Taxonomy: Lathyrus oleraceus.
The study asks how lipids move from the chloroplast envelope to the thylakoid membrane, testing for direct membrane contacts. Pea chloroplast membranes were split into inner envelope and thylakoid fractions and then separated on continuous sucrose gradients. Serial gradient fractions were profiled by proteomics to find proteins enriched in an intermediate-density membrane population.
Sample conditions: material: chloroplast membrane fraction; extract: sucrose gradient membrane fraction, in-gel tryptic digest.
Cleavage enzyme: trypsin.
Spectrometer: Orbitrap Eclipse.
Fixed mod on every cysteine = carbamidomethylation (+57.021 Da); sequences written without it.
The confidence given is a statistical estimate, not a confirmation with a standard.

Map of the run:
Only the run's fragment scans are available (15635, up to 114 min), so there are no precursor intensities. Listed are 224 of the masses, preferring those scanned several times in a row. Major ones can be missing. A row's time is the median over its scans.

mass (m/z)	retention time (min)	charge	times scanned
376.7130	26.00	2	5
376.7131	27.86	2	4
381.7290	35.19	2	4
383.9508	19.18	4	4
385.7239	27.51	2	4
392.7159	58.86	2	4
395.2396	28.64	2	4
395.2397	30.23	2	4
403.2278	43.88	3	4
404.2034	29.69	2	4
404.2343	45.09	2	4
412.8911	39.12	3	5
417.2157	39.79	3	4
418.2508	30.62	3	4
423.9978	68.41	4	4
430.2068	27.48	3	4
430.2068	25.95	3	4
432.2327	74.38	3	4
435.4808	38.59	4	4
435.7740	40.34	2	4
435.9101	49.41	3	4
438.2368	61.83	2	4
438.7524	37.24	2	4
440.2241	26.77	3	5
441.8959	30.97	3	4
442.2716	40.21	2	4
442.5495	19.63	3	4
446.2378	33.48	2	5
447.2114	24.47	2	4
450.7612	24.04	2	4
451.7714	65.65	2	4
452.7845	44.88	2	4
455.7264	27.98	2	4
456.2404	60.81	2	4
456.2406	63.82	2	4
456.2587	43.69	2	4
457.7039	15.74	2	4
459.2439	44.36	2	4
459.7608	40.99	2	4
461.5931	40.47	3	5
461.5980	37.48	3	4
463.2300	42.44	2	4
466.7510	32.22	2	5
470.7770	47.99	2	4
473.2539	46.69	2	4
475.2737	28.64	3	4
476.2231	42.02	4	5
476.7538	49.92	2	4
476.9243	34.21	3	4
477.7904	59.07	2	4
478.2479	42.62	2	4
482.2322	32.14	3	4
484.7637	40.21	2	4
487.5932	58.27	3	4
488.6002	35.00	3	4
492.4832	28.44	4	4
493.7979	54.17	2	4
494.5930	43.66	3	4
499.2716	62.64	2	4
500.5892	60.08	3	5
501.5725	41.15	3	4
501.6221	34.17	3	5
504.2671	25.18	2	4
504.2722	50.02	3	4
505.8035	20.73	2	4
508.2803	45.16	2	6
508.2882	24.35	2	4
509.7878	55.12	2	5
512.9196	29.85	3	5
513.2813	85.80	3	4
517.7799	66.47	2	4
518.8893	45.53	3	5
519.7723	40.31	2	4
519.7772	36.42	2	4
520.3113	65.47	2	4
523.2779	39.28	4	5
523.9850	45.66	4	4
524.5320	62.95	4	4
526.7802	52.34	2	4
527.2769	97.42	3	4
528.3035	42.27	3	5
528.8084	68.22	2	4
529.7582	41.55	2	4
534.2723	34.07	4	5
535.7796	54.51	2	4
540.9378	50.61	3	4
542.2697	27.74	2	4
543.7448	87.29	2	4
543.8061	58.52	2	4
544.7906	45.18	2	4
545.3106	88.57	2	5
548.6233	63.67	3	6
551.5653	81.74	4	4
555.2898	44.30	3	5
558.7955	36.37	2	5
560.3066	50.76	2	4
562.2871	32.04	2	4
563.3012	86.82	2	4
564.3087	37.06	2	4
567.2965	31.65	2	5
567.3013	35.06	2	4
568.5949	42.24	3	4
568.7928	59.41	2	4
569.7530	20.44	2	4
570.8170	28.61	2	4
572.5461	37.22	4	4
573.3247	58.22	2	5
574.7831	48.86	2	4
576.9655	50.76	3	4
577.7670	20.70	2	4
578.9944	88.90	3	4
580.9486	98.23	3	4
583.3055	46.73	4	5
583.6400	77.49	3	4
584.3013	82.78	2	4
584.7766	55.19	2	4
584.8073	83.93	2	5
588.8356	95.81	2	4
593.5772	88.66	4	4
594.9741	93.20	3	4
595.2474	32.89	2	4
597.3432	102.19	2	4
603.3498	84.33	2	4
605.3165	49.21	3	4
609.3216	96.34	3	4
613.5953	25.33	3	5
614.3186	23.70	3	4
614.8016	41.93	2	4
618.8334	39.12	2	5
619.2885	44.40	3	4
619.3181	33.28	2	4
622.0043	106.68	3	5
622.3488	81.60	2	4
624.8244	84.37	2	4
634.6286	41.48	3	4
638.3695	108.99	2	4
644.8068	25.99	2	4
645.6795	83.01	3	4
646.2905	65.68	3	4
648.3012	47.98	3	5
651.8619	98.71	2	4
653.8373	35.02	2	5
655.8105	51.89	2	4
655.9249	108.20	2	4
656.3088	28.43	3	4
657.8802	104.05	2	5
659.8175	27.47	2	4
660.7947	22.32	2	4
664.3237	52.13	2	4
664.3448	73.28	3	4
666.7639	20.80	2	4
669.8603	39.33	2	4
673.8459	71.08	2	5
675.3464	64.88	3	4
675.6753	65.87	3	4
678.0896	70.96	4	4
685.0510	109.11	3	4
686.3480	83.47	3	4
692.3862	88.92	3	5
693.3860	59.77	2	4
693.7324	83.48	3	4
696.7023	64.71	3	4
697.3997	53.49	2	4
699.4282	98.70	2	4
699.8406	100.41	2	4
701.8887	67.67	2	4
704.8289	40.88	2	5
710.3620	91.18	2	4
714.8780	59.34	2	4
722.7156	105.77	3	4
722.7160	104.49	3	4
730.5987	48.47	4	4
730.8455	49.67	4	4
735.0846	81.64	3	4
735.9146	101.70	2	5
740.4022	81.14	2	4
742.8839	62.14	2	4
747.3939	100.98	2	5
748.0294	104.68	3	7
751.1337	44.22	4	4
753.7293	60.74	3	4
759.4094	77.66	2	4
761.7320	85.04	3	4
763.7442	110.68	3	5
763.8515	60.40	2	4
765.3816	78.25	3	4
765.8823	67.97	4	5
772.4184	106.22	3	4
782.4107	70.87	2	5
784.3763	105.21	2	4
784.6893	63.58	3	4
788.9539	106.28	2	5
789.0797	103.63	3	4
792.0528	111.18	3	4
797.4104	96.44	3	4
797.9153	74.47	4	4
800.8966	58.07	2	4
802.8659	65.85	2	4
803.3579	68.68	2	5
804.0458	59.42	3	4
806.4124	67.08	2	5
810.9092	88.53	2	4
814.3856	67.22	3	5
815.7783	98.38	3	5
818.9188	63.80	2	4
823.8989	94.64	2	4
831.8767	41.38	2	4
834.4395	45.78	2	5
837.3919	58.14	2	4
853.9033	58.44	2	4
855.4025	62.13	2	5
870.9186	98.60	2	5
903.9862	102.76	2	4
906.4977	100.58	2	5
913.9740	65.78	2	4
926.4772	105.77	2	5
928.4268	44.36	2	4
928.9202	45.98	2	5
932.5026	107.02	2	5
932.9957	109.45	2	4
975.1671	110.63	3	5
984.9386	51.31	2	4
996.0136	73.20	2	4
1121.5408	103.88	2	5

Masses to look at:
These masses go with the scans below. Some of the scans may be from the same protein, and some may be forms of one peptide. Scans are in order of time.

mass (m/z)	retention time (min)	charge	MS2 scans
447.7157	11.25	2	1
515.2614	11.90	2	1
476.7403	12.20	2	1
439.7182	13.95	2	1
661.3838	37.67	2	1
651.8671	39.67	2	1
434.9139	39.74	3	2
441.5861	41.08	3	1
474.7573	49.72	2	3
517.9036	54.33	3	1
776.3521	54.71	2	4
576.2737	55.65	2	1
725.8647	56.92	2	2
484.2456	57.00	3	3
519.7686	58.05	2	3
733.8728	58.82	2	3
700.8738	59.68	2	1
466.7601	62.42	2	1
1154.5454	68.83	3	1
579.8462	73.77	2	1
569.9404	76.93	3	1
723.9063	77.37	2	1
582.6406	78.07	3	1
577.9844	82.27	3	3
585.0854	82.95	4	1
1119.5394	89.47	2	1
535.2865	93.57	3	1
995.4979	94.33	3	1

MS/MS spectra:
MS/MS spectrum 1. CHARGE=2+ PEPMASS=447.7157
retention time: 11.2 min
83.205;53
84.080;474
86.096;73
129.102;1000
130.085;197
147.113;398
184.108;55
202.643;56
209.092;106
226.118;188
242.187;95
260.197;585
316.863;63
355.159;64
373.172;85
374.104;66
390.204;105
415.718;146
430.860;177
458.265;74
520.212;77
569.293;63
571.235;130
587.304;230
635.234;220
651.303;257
Match: DKEM[+15.9949]DLK, near certain, 99%
Fragment ions:
ion	m/z
y1-H2O	129.102
y2	260.197
imm(K-NH3)	84.080
y1	147.113
y5	651.303
y5-CH4SO	587.304
b5	635.234
y1-NH3	130.085
b2-H2O	226.118
precursor-CH4SO^2+	415.718
b5-CH4SO	571.235
y6^2+	390.204
y2-H2O	242.187
b3	373.172
b4	520.212
y4-CH4SO	458.265
imm(L/I)	86.096
b3-H2O	355.159

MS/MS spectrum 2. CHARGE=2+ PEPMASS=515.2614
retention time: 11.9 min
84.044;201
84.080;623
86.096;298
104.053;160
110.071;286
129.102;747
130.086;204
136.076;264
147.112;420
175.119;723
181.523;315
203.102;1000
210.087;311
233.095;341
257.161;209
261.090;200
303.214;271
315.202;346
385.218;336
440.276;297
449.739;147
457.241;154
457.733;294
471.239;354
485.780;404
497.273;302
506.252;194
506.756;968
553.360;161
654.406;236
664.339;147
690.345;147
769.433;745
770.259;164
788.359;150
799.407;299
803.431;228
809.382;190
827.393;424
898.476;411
Match: MEDTLHKR, near certain, 99%
Fragment ions:
ion	m/z
y6	769.433
y1	175.119
imm(K-NH3)	84.080
y7	898.476
a2	233.095
y6^2+	385.218
imm(L/I)	86.096
y3	440.276
imm(H)	110.071
y2	303.214
y5	654.406
imm(E-H2O)	84.044
b2	261.090
precursor-H2O^2+	506.252
y4	553.360
imm(M)	104.053
y7^2+	449.739

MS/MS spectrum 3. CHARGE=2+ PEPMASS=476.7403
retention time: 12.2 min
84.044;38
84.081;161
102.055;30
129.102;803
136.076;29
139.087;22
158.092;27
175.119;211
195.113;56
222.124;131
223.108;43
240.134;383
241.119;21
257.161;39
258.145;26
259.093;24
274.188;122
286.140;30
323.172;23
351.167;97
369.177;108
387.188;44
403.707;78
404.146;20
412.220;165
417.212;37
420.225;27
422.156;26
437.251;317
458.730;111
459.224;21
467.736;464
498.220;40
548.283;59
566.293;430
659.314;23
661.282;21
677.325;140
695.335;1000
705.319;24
Match: EKEEYVR, near certain, 99%
Fragment ions:
ion	m/z
y5	695.335
precursor-H2O^2+	467.736
y4	566.293
b2-H2O	240.134
y3	437.251
y1	175.119
y6^2+	412.220
imm(K-NH3)	84.081
y5-H2O	677.325
y2	274.188
b3-H2O	369.177
y6-NH3^2+	403.707
y4-H2O	548.283
b3	387.188
b4-H2O	498.220
y2-NH3	257.161
imm(E-H2O)	84.044
a1	102.055
imm(Y)	136.076
y3-NH3	420.225
y1-NH3	158.092
b2	258.145
int EEY	422.156
int EE	259.093
b5-H2O	661.282
b2-NH3	241.119
int EEY-H2O	404.146

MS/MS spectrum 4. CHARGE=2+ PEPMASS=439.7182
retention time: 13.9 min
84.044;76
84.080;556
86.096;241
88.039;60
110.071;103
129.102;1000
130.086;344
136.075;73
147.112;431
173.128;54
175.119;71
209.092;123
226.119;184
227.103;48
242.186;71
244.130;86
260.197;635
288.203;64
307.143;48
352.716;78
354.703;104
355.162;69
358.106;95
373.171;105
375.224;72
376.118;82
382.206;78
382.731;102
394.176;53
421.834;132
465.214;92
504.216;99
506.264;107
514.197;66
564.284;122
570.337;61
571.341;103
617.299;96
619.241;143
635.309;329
Relative to scan 1, this peptide measures about 16.00 Da lighter. Shared peaks include scan 1's b3, y1 and y2. Moved by the same mass, divided by the ion's charge: that scan's b4 to 504.216, b5 to 619.241, y5 to 635.309, y6^2+ to 382.206.
Match: DKEMDLK, near certain, 99%
Fragment ions:
ion	m/z
y1-H2O	129.102
y2	260.197
imm(K-NH3)	84.080
y1	147.112
y1-NH3	130.086
y5	635.309
imm(L/I)	86.096
b2-H2O	226.119
b5	619.241
y4	506.264
b3	373.171
b4	504.216
y5-H2O	617.299
int EMD-H2O	358.106
b2	244.130
int EMD	376.118
y6^2+	382.206
imm(E-H2O)	84.044
y3	375.224
y2-H2O	242.186
b3-H2O	355.162
a1	88.039
b2-NH3	227.103

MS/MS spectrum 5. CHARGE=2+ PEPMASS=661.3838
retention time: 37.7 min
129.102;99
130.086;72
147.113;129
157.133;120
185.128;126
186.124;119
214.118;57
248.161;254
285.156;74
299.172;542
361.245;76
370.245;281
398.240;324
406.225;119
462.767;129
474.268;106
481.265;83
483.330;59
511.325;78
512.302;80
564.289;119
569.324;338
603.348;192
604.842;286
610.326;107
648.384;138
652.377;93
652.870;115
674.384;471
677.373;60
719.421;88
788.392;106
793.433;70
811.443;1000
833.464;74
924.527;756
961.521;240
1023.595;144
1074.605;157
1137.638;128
Match: LANVLHANQLTK, near certain, 99%
Fragment ions:
ion	m/z
y7	811.443
y8	924.527
b3	299.172
y6	674.384
y10^2+	569.324
b4	398.240
y11^2+	604.842
a4	370.245
y2	248.161
b9	961.521
y5	603.348
b10	1074.605
y9	1023.595
b6	648.384
y1	147.113
y8^2+	462.767
y10	1137.638
b2	185.128
a2	157.133
int NV-CO	186.124
y7^2+	406.225
precursor-NH3^2+	652.870
y1-H2O	129.102
precursor-H2O^2+	652.377
b7	719.421
b9^2+	481.265
y9^2+	512.302
b5	511.325
y3	361.245
int ANV	285.156
b8	833.464
y1-NH3	130.086
y7-H2O	793.433
a5	483.330
int NV	214.118

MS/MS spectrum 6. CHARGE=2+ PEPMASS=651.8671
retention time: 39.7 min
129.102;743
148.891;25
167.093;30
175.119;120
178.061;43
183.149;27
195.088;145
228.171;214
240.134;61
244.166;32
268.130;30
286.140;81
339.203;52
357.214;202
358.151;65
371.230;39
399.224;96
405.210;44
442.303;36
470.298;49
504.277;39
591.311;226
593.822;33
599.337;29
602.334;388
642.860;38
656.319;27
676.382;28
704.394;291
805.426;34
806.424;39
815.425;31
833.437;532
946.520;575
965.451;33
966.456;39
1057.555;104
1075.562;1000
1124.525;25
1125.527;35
Match: VKEIELSVTER, near certain, 99%
Fragment ions:
ion	m/z
y9	1075.562
y8	946.520
y7	833.437
y10^2+	602.334
y6	704.394
y5	591.311
b2	228.171
b3	357.214
y1	175.119
y9-H2O	1057.555
b3-H2O	339.203
b4	470.298
y3	405.210
y4	504.277
int KEI	371.230
precursor-H2O^2+	642.860
a4	442.303
y10-NH3^2+	593.822
y7-H2O	815.425
b5	599.337
Probable second peptide in the scan: GHYLNATAGTCEEMLKR (3+, m/z 650.98): b2 195.088, b3 358.151, b6 656.319, y5 676.382, y6 805.426, y7 965.451

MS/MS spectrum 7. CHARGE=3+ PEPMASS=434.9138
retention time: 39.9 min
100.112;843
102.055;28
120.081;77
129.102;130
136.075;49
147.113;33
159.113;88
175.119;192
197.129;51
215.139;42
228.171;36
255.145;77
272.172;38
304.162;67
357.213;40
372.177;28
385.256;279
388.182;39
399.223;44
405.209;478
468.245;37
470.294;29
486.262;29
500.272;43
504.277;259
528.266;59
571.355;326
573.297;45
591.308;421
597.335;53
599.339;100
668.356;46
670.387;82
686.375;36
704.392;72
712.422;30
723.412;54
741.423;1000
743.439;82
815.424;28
Same neutral mass as scan 6, at another charge and at about the same time. Shared peaks include scan 6's b3, b4, b5, y1, y3, y4, y5 and y6.
Match: VKEIELSVTER, near certain, 99%
Fragment ions:
ion	m/z
y3	405.209
y5	591.308
y4	504.277
y1	175.119
b5	599.339
y6	704.392
y2	304.162
y5-H2O	573.297
int KEIE	500.272
b3	357.213
y3-NH3	388.182
b2	228.171
y6-H2O	686.375
b6	712.422
b4	470.294
y4-H2O	486.262
int EIE	372.177
y7-H2O	815.424
imm(E)	102.055

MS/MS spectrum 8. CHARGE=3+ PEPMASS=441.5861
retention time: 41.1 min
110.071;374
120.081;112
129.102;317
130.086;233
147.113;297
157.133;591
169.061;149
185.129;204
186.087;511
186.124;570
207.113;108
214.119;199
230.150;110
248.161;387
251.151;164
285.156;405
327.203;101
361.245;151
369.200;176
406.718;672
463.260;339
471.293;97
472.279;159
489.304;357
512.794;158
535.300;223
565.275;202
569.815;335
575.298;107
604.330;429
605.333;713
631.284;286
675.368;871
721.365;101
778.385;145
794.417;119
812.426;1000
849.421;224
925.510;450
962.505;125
Relative to scan 5, this peptide measures about 0.98 Da heavier. Recurring here: scan 5's b2, y1, y2 and y3. Moved by the same mass, divided by the ion's charge: that scan's b9 to 962.505, y5 to 604.330, y6 to 675.368, y7 to 812.426, y7^2+ to 406.718.
Match: LANVLHAN[+0.9840]QLTK, near certain, 98%
Fragment ions:
ion	m/z
y7	812.426
y6	675.368
y11^2+	605.333
y7^2+	406.718
a2	157.133
int NV-CO	186.124
int AN	186.087
y8	925.510
y5	604.330
int ANV	285.156
y2	248.161
imm(H)	110.071
y4	489.304
y8^2+	463.260
y10^2+	569.815
y1-H2O	129.102
y1	147.113
y1-NH3	130.086
b2	185.129
int NV	214.119
int LH	251.151
y4-NH3	472.279
y9^2+	512.794
y3	361.245
b9	962.505
y7-H2O	794.417
y2-H2O	230.150
int NVL	327.203
y4-H2O	471.293

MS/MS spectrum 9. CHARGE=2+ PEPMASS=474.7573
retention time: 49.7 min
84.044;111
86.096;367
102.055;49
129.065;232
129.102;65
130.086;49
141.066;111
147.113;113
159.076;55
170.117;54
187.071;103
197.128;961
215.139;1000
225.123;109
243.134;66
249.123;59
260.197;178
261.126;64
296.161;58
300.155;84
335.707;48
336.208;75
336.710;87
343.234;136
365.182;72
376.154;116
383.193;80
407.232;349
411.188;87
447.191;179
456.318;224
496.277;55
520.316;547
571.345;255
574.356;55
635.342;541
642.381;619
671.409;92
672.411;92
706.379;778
Match: EIADIM[+15.9949]LK, near certain, 99%
Fragment ions:
ion	m/z
a2	215.139
y6	706.379
y6-CH4SO	642.381
y4	520.316
y5	635.342
imm(L/I)	86.096
y3	407.232
y5-CH4SO	571.345
y4-CH4SO	456.318
int ADIM[+15.9949]	447.191
y2	260.197
y3-CH4SO	343.234
int DIM[+15.9949]	376.154
y1	147.113
imm(E-H2O)	84.044
b2-H2O	225.123
int AD	187.071
b4-H2O	411.188
int IAD	300.155
b2	243.134
y1-H2O	129.102
int IM[+15.9949]	261.126
b3-H2O	296.161
int AD-CO	159.076
a1	102.055
y1-NH3	130.086

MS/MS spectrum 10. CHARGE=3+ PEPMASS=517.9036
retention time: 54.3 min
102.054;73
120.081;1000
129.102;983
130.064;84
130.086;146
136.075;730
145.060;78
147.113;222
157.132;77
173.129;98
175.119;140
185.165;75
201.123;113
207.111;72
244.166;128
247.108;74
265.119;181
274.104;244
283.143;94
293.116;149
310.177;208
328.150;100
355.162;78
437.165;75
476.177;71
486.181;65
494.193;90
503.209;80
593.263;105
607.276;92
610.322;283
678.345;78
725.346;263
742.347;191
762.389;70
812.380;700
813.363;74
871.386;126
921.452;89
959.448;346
Match: GVSGEYFSDSNVYK, very likely, 90%
Fragment ions:
ion	m/z
imm(F)	120.081
a2	129.102
imm(Y)	136.075
y7	812.380
y8	959.448
y5	610.322
y6	725.346
int SGE	274.104
y1	147.113
y2	310.177
int EY-CO	265.119
int EY	293.116
y1-NH3	130.086
b6	593.263
b4-H2O	283.143
int SG	145.060
int SGEY	437.165
imm(E)	102.054

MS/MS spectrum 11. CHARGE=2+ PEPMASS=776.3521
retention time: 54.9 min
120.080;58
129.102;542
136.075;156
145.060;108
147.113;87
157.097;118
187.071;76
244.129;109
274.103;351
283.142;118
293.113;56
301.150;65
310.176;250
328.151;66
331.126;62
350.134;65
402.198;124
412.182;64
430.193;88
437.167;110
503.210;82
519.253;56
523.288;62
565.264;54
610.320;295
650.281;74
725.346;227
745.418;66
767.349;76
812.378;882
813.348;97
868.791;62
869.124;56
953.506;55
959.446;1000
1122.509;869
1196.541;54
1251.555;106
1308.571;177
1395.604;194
The same neutral mass as scan 10, at another charge. The peaks in common include scan 10's y1, y2, y5, y6, y7 and y8.
Match: GVSGEYFSDSNVYK, near certain, 99%
Fragment ions:
ion	m/z
y8	959.446
y7	812.378
y9	1122.509
a2	129.102
int SGE	274.103
y5	610.320
y2	310.176
y6	725.346
y12	1395.604
y11	1308.571
imm(Y)	136.075
a5	402.198
b4-H2O	283.142
b2	157.097
int SGEY	437.167
b3	244.129
int SG	145.060
y10	1251.555
b5	430.193
y1	147.113
int GE	187.071
precursor-H2O^2+	767.349
int GEY	350.134
b4	301.150
b5-H2O	412.182
y4	523.288
imm(F)	120.080
int EY	293.113

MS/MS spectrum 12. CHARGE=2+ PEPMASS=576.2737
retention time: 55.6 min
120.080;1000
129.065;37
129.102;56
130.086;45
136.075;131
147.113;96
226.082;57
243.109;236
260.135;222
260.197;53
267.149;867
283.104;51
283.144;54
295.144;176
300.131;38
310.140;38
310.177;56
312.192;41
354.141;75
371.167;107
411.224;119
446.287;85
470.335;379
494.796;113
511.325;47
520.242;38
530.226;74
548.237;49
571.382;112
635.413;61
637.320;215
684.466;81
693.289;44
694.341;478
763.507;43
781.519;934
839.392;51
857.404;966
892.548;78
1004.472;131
Match: FFYGPETYK, near certain, 99%
Fragment ions:
ion	m/z
imm(F)	120.080
y7	857.404
a2	267.149
y6	694.341
y5	637.320
b2	295.144
imm(Y)	136.075
y8	1004.472
y3	411.224
y1	147.113
y1-H2O	129.102
y2	310.177
y7-H2O	839.392
y1-NH3	130.086
Probable second peptide in the scan: AGNQPLTPLLK (2+, m/z 576.34): b2 129.065, b3 243.109, y2 260.197, b4 371.167, y4 470.335, y5 571.382, y6 684.466, y7 781.519

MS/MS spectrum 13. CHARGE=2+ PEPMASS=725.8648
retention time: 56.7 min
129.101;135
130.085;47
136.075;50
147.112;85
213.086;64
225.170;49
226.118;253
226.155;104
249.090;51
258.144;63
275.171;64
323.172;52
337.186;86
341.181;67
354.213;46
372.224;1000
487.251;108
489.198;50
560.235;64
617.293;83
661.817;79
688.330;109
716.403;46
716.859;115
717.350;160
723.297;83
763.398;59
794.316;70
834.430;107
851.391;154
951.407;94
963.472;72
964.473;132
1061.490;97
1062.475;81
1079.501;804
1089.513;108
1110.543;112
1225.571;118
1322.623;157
Match: KPDFEAYIDPQK, near certain, 99%
Fragment ions:
ion	m/z
y3	372.224
b9	1079.501
int PQ	226.118
precursor-NH3^2+	717.350
y11	1322.623
b7	851.391
y1-H2O	129.101
b8	964.473
y10	1225.571
precursor-H2O^2+	716.859
y9	1110.543
b6	688.330
y4	487.251
y7	834.430
b2	226.155
b9-H2O	1061.490
y1	147.112
b5	617.293
int PDFEAY	723.297
b9-NH3	1062.475
y11^2+	661.817
y8	963.472
b3	341.181
int PDFEA	560.235
int PD	213.086
y2	275.171
y2-NH3	258.144
y6	763.398
b3-H2O	323.172
imm(Y)	136.075
int PDFE	489.198
y1-NH3	130.085
y3-H2O	354.213

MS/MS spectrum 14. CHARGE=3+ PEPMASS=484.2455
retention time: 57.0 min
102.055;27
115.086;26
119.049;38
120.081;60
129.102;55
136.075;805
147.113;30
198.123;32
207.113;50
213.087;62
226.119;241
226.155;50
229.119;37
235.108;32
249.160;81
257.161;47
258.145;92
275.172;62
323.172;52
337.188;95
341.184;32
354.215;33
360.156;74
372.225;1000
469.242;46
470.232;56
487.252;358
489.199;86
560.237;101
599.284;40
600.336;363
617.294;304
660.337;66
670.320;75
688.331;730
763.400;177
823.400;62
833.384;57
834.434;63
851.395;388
The same neutral mass as scan 13, at another charge and at about the same time. Shared peaks include scan 13's b6, b7, y1, y2, y3, y4, y6 and y7.
Match: KPDFEAYIDPQK, near certain, 99%
Fragment ions:
ion	m/z
y3	372.225
imm(Y)	136.075
b6	688.331
b7	851.395
y5	600.336
y4	487.252
b5	617.294
int PQ	226.119
y6	763.400
int PDFEA	560.237
y2-NH3	258.145
int PDFE	489.199
b6-H2O	670.320
int PDF	360.156
a6	660.337
y7	834.434
y2	275.172
a7	823.400
int PD	213.087
imm(F)	120.081
b7-H2O	833.384
y1-H2O	129.102
b3-H2O	323.172
int AY-CO	207.113
b2	226.155
y2-H2O	257.161
y4-H2O	469.242
b5-H2O	599.284
int ID	229.119
y3-H2O	354.215
int PQ-CO	198.123
int AY	235.108
b3	341.184
y1	147.113
imm(E)	102.055

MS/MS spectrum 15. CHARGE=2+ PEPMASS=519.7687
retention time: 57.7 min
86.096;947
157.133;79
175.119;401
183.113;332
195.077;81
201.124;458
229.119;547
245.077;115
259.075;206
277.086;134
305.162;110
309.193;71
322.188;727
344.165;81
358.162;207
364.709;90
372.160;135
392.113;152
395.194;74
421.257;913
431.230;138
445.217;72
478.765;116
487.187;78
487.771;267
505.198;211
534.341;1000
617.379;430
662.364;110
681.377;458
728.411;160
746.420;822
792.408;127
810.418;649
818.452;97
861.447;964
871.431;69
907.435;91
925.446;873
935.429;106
Match: LDEM[+15.9949]IVFR, near certain, 99%
Fragment ions:
ion	m/z
y4	534.341
y7-CH4SO	861.447
imm(L/I)	86.096
y3	421.257
y7	925.446
y6-CH4SO	746.420
y2	322.188
y6	810.418
b2	229.119
y5	681.377
a2	201.124
y5-CH4SO	617.379
y1	175.119
precursor-CH4SO^2+	487.771
b4	505.198
b3	358.162
int EM[+15.9949]-H2O	259.075
int DEM[+15.9949]	392.113
int EM[+15.9949]	277.086
y6-H2O	792.408
int DE	245.077
y2-NH3	305.162
y7-H2O	907.435
b4-H2O	487.187

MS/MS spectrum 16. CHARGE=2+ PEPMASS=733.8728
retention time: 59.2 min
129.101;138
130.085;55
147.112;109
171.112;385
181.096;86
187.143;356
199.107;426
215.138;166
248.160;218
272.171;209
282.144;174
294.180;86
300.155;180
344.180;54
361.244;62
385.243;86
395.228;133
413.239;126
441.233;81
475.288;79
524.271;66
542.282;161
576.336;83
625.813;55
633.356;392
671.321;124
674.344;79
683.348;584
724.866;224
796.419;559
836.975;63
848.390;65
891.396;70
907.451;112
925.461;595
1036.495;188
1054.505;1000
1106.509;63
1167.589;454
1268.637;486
Match: TPTLEEYGTNLTK, near certain, 99%
Fragment ions:
ion	m/z
y9	1054.505
y8	925.461
y12^2+	683.348
y7	796.419
y11	1268.637
y10	1167.589
b2	199.107
y6	633.356
a2	171.112
int TL-CO	187.143
precursor-H2O^2+	724.866
y2	248.160
y9-H2O	1036.495
b3	300.155
b3-H2O	282.144
int TL	215.138
b5	542.282
y1-H2O	129.101
b4-H2O	395.228
b4	413.239
b6	671.321
y8-H2O	907.451
y1	147.112
a4	385.243
b2-H2O	181.096
y5	576.336
int PTLE	441.233
y4	475.288
y12-H2O^2+	674.344
b5-H2O	524.271
b10	1106.509
y3	361.244
y1-NH3	130.085
y11-H2O^2+	625.813
int TLE	344.180

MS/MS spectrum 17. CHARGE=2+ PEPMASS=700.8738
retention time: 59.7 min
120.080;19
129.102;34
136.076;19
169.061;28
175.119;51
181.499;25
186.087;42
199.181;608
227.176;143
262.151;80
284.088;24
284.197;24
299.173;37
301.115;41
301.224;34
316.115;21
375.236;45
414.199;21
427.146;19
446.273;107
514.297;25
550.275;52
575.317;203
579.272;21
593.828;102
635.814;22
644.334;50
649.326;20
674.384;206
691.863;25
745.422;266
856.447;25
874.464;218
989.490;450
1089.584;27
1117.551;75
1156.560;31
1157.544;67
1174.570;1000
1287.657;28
Match: IIGQDEAVQ[+0.9840]AISR, near certain, 99%
Fragment ions:
ion	m/z
y11	1174.570
a2	199.181
y9	989.490
y7	745.422
y8	874.464
y6	674.384
y5	575.317
b2	227.176
y4	446.273
y2	262.151
y10	1117.551
y11-NH3	1157.544
y10-H2O^2+	550.275
y1	175.119
y12^2+	644.334
y3	375.236
int GQ	186.087
int GQD	301.115
int IGQ	299.173
y11-H2O	1156.560
y12	1287.657
precursor-H2O^2+	691.863
y8-H2O	856.447
b3	284.197
y12-NH3^2+	635.814
y11-NH3^2+	579.272
int DEA	316.115
int IGQD	414.199

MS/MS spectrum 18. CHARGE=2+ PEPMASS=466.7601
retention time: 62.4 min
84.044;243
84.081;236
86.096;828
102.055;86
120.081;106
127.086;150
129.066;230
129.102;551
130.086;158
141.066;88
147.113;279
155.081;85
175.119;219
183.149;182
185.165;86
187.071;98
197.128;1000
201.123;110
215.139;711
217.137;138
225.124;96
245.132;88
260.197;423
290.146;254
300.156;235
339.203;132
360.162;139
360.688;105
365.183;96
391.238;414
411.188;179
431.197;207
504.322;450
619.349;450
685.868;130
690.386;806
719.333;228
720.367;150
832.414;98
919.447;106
Against scan 9, this peptide measures about 15.99 Da lighter. Recurring here: that scan's y1 and y2. Moved by the same mass: that scan's y3 to 391.238, y4 to 504.322, y5 to 619.349, y6 to 690.386.
Match: EIADIMLK, near certain, 99%
Fragment ions:
ion	m/z
imm(L/I)	86.096
y6	690.386
a2	215.139
y1-H2O	129.102
y4	504.322
y5	619.349
y2	260.197
y3	391.238
y1	147.113
imm(E-H2O)	84.044
imm(K-NH3)	84.081
int IAD	300.156
int ADIM	431.197
b4-H2O	411.188
y1-NH3	130.086
int DIM	360.162
int IM-CO	217.137
int AD	187.071
b2-H2O	225.124
int IM	245.132
a1	102.055

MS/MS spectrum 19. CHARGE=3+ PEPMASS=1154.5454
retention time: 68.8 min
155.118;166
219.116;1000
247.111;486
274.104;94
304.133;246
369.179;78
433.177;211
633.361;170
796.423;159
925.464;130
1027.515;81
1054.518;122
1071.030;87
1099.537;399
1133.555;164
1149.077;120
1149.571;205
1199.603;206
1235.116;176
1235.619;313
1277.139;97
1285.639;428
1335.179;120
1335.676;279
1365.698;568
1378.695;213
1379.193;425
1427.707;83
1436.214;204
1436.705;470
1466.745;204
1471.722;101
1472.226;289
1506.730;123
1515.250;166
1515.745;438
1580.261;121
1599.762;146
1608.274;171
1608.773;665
Against scan 16, the neutral mass is about 1994.88 Da heavier. Shared peaks include that scan's y6, y7, y8 and y9.
Match: M[+15.9949]VGESADSVTATVGSGSSNNKTPTLEEYGTNLTK, near certain, 99%
Fragment ions:
ion	m/z
a2	219.116
y12	1365.698
b2	247.111
y28^2+ isotope	1436.705
y30^2+ isotope	1515.745
y25^2+	1285.639
y27^2+ isotope	1379.193
y21^2+	1099.537
y24^2+ isotope	1235.619
y29^2+ isotope	1472.226
y26^2+ isotope	1335.676
b3	304.133
y27^2+	1378.695
b4	433.177
y23^2+	1199.603
y10-H2O	1149.571
y28^2+	1436.214
y13	1466.745
y24^2+	1235.116
y32^2+	1608.274
y6	633.361
y30^2+	1515.250
y7	796.423
y32-NH3^2+	1599.762
y8	925.464
y30-NH3^2+	1506.730
y9	1054.518
y26^2+	1335.179
y22^2+	1149.077
y29^2+	1471.722
y25-NH3^2+	1277.139
int GES	274.104
y20^2+	1071.030
y28-NH3^2+	1427.707
y19^2+	1027.515
b4-CH4SO	369.179

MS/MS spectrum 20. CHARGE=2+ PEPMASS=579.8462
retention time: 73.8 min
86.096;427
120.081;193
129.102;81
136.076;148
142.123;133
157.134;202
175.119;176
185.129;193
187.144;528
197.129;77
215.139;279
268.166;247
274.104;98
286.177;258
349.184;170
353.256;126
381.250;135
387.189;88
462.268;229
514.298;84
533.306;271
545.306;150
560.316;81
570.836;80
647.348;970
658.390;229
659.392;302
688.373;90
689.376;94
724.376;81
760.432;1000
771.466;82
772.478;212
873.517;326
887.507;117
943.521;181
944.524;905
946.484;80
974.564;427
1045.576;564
Match: ALTLERSQIK, very likely, 90%
Fragment ions:
ion	m/z
y6	760.432
y8	974.564
imm(L/I)	86.096
y7	873.517
b3	286.177
b3-H2O	268.166
a2	157.134
b2	185.129
b4-H2O	381.250
y1-H2O	129.102
precursor-H2O^2+	570.836
Probable second peptide in the scan: ITGDILEQLR (2+, m/z 579.33): y1 175.119, b2 215.139, b4 387.189, y4 545.306, y5 658.390, y8 943.521

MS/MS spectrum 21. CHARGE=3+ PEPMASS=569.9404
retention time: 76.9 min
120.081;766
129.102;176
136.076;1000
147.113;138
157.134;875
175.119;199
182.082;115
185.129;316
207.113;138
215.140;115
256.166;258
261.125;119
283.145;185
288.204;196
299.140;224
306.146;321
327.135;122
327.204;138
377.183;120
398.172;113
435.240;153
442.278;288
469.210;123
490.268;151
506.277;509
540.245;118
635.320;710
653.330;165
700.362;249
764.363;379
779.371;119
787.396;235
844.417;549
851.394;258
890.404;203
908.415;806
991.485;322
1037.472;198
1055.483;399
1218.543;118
Match: ALAAYYFGSEEAM[+15.9949]IR, near certain, 99%
Fragment ions:
ion	m/z
imm(Y)	136.076
a2	157.134
y8	908.415
imm(F)	120.081
y5	635.320
y8-CH4SO	844.417
y4	506.277
y9	1055.483
y6	764.363
y9-CH4SO	991.485
int AAY	306.146
b2	185.129
y4-CH4SO	442.278
b3	256.166
y7	851.394
y6-CH4SO	700.362
y7-CH4SO	787.396
int YY-CO	299.140
y8-H2O	890.404
y1	175.119
y9-H2O	1037.472
y2	288.204
b6	653.330
y3	435.240
b5	490.268
b4	327.204
int AAYY	469.210
int YY	327.135
y10	1218.543
int AYY	398.172

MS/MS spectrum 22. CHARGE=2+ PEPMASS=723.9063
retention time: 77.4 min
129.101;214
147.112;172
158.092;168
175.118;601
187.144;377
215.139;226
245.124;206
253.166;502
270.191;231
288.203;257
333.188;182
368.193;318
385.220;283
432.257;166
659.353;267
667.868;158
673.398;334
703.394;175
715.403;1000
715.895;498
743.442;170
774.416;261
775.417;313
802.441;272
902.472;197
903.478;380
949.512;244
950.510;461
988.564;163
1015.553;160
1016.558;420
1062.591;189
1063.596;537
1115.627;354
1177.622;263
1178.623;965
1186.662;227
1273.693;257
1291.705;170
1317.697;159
Match: IRDLFEQIVASR, near certain, 99%
Fragment ions:
ion	m/z
y1	175.118
b2-NH3	253.166
y6	673.398
b3-NH3	368.193
b3	385.220
y7	802.441
y10	1177.622
b6	774.416
y8	949.512
b2	270.191
y2-NH3	245.124
b7	902.472
y9	1062.591
y3	333.188
y1-NH3	158.092
y4	432.257
b8	1015.553

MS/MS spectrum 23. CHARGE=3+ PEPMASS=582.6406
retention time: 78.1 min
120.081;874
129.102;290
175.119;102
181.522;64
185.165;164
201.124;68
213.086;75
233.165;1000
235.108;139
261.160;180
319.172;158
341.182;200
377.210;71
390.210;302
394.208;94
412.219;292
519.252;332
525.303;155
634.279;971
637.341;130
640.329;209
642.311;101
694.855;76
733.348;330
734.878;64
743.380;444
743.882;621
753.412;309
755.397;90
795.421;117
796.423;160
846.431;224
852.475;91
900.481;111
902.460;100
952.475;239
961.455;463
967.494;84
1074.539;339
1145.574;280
Match: FLPDKAIDLVDEAGSR, near certain, 99%
Fragment ions:
ion	m/z
a2	233.165
y6	634.279
imm(F)	120.081
y14^2+ isotope	743.882
y9	961.455
y14^2+	743.380
y10	1074.539
y5	519.252
y7	733.348
y4	390.210
int PDKA	412.219
y11	1145.574
y8	846.431
int PDKAID	640.329
int PDK	341.182
b2	261.160
y3	319.172
int PDKAI	525.303
y12^2+	637.341
b8	900.481
y1	175.119
y13^2+	694.855
int PD	213.086

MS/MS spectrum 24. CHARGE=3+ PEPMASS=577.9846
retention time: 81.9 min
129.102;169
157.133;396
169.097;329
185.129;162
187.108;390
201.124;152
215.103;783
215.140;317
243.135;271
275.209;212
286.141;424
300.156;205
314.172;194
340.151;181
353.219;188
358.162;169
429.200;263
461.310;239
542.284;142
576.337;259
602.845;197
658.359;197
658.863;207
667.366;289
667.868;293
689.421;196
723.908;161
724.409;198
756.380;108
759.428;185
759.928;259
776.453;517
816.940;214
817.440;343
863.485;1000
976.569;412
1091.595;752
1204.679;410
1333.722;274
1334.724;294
Match: VDAIELDLSSLDSVKK, near certain, 99%
Fragment ions:
ion	m/z
y8	863.485
b2	215.103
y10	1091.595
y7	776.453
b3	286.141
y9	976.569
y11	1204.679
int AI-CO	157.133
a2	187.108
y15^2+ isotope	817.440
int IE-CO	215.140
y12 isotope	1334.724
y12^2+ isotope	667.868
y12^2+	667.366
y12	1333.722
int IE	243.135
int DAIE	429.200
y14^2+ isotope	759.928
y5	576.337
y4	461.310
y15^2+	816.940
y2	275.209
y12-H2O^2+ isotope	658.863
int DAI	300.156
y13^2+ isotope	724.409
y11^2+	602.845
y12-H2O^2+	658.359
y6	689.421
int AIE	314.172
y14^2+	759.428
int ELD-H2O	340.151
int ELD	358.162
y1-H2O	129.102
int AI	185.129
y13^2+	723.908
int LS	201.124
b7	756.380

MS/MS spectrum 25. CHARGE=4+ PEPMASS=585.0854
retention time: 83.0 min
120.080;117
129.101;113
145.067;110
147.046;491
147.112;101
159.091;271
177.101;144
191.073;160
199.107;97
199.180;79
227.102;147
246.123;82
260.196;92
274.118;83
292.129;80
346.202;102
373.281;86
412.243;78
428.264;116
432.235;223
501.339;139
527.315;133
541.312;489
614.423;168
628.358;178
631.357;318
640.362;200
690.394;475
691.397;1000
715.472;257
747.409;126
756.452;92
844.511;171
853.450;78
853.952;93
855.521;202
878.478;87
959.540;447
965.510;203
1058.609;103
Match: RFQPVKVPEPTVDETIQILK, near certain, 99%
Fragment ions:
ion	m/z
b9^2+	541.312
y8	959.540
b11-H2O^2+	631.357
y6	715.472
b3	432.235
b7	855.521
b11^2+	640.362
b5	628.358
y7	844.511
y5	614.423
int PE	227.102
y4	501.339
b13^2+	747.409
imm(F)	120.080
b7^2+	428.264
y1-H2O	129.101
y9	1058.609
y1	147.112
int PT	199.107
b15-H2O^2+ isotope	853.952
b6	756.452
y2	260.196
y3	373.281
b15-H2O^2+	853.450

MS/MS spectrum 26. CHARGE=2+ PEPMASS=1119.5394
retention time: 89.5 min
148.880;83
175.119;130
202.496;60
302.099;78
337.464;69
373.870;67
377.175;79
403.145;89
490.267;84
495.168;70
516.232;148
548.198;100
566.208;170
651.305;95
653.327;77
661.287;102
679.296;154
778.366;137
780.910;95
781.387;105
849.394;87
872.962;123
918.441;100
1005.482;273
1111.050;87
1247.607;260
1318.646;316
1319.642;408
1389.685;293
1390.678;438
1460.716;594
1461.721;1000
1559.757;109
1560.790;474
Match: YTDDALVAAAELSHQYISDR, near certain, 99%
Fragment ions:
ion	m/z
y13 isotope	1461.721
y13	1460.716
y12 isotope	1390.678
y11 isotope	1319.642
y11	1318.646
y12	1389.685
y8	1005.482
y10	1247.607
b5	566.208
b6	679.296
b7	778.366
y1	175.119
y14	1559.757
y6	781.387
b6-H2O	661.287
b5-H2O	548.198
y7	918.441
y11-NH3^2+	651.305
int TDDA	403.145
b8	849.394
y4	490.267
y3	377.175
int DDA	302.099
y5	653.327
b4	495.168

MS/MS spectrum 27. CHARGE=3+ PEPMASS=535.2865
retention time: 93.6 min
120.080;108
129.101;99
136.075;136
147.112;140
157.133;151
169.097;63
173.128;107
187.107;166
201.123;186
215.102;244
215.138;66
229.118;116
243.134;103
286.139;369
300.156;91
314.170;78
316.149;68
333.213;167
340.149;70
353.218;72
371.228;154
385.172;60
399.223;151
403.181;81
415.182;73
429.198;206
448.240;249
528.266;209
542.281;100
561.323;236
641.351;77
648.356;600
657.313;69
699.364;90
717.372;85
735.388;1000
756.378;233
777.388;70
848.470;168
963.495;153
Compared with scan 24, this peptide measures about 128.09 Da lighter. The peaks in common include that scan's b2, b3 and b7. Shifted by that mass: that scan's y2 to 147.112 (y1 here), y4 to 333.213 (y3 here), y5 to 448.240 (y4 here), y6 to 561.323 (y5 here), y7 to 648.356 (y6 here).
Match: VDAIELDLSSLDSVK, near certain, 99%
Fragment ions:
ion	m/z
y7	735.388
y6	648.356
b3	286.139
y4	448.240
b2	215.102
y5	561.323
b7	756.378
b5	528.266
int DAIE	429.198
int LS	201.123
y8	848.470
y3	333.213
a2	187.107
a4	371.228
y9	963.495
b4	399.223
y1	147.112
int LD	229.118
int LS-CO	173.128
int IE	243.134
y1-H2O	129.101
int DAI	300.156
y7-H2O	717.372
int DLSS	403.181
int AIE	314.170
b6	641.351
int DLS	316.149
int IE-CO	215.138

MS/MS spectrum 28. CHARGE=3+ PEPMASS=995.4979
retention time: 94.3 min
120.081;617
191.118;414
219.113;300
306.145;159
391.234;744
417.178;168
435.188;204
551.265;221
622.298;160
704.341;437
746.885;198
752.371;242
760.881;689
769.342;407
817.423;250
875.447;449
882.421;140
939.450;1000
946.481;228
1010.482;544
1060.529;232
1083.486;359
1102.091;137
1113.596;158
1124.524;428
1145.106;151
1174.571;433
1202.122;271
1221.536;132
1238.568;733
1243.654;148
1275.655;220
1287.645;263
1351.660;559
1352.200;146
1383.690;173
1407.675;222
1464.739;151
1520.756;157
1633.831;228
Match: FASEFNSSGRPLNILINNAGIM[+15.9949]ACPFK, near certain, 99%
Fragment ions:
ion	m/z
y8	939.450
y3	391.234
y11	1238.568
b14^2+	760.881
imm(F)	120.081
y12	1351.660
y9	1010.482
y8-CH4SO	875.447
b13^2+	704.341
y11-CH4SO	1174.571
y10	1124.524
a2	191.118
y6	769.342
b10	1083.486
b2	219.113
y22^2+	1202.122
b15^2+	817.423
b14-NH3^2+	752.371
y10-CH4SO	1060.529
b15	1633.831
y26^3+	946.481
b13	1407.675
y4	551.265
y23^2+	1275.655
b4	435.188
y25^2+	1383.690
b4-H2O	417.178
y5	622.298
b3	306.145
b14	1520.756
y13	1464.739
y21^2+	1145.106
y23-CH4SO^2+	1243.654
y7	882.421
y11-NH3	1221.536

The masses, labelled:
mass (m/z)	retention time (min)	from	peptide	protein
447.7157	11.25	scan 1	DKEM[+15.9949]DLK	Chaperone protein ClpC, chloroplastic (P35100)
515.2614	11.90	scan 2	MEDTLHKR	Chaperone protein ClpC, chloroplastic (P35100)
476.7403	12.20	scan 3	EKEEYVR	Chaperone protein ClpC, chloroplastic (P35100)
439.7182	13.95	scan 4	DKEMDLK	Chaperone protein ClpC, chloroplastic (P35100)
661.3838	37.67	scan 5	LANVLHANQLTK	TIC32
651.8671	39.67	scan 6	VKEIELSVTER	a variant or close relative of Chaperone protein ClpC, chloroplastic (P35100)
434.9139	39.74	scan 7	VKEIELSVTER	a variant or close relative of Chaperone protein ClpC, chloroplastic (P35100)
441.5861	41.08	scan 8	LANVLHAN[+0.9840]QLTK	TIC32
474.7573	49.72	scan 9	EIADIM[+15.9949]LK	Chaperone protein ClpC, chloroplastic (P35100)
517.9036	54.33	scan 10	GVSGEYFSDSNVYK	TIC32
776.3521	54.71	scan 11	GVSGEYFSDSNVYK	TIC32
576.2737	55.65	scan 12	FFYGPETYK	Phosphoribulokinase (A0A9D4YIG8)
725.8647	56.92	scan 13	KPDFEAYIDPQK	Phosphoribulokinase (A0A9D4YIG8)
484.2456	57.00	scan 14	KPDFEAYIDPQK	Phosphoribulokinase (A0A9D4YIG8)
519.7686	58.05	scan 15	LDEM[+15.9949]IVFR	Chaperone protein ClpC, chloroplastic (P35100)
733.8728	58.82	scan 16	TPTLEEYGTNLTK	Chaperone protein ClpC, chloroplastic (P35100)
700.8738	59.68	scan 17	IIGQDEAVQ[+0.9840]AISR	Chaperone protein ClpC, chloroplastic (P35100)
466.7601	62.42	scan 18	EIADIMLK	Chaperone protein ClpC, chloroplastic (P35100)
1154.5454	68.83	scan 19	M[+15.9949]VGESADSVTATVGSGSSNNKTPTLEEYGTNLTK	Chaperone protein ClpC, chloroplastic (P35100)
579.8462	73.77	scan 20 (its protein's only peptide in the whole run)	ALTLERSQIK	Protein rrc1 (A0A9D4XEX5) (rests on one peptide)
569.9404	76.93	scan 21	ALAAYYFGSEEAM[+15.9949]IR	Chaperone protein ClpC, chloroplastic (P35100)
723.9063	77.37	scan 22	IRDLFEQIVASR	Phosphoribulokinase (A0A9D4YIG8)
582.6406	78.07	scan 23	FLPDKAIDLVDEAGSR	Chaperone protein ClpC, chloroplastic (P35100)
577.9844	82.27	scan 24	VDAIELDLSSLDSVKK	TIC32
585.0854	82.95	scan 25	RFQPVKVPEPTVDETIQILK	Chaperone protein ClpC, chloroplastic (P35100)
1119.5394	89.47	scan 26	YTDDALVAAAELSHQYISDR	a variant or close relative of Chaperone protein ClpC, chloroplastic (P35100)
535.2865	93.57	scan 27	VDAIELDLSSLDSVK	TIC32
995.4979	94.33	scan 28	FASEFNSSGRPLNILINNAGIM[+15.9949]ACPFK	TIC32

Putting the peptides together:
- Scans 1, 2, 3, 4, 6, 7, 9, 15, 16, 17, 18, 19, 21, 23, 25 and 26: 13 peptides of Chaperone protein ClpC, chloroplastic (P35100) or of its close relatives.
- Scans 5, 8, 10, 11, 24, 27 and 28: 5 peptides of Short-chain dehydrogenase TIC 32, chloroplastic (TIC32, Q6RVV4). These scans cover residues 83-125, 204-215 and 278-291 of its 316 residues.
- Scans 12, 13, 14 and 22: 3 peptides of Phosphoribulokinase (KIW84_024088, A0A9D4YIG8). These scans cover residues 238-249, 316-324 and 389-400 of its 410 residues.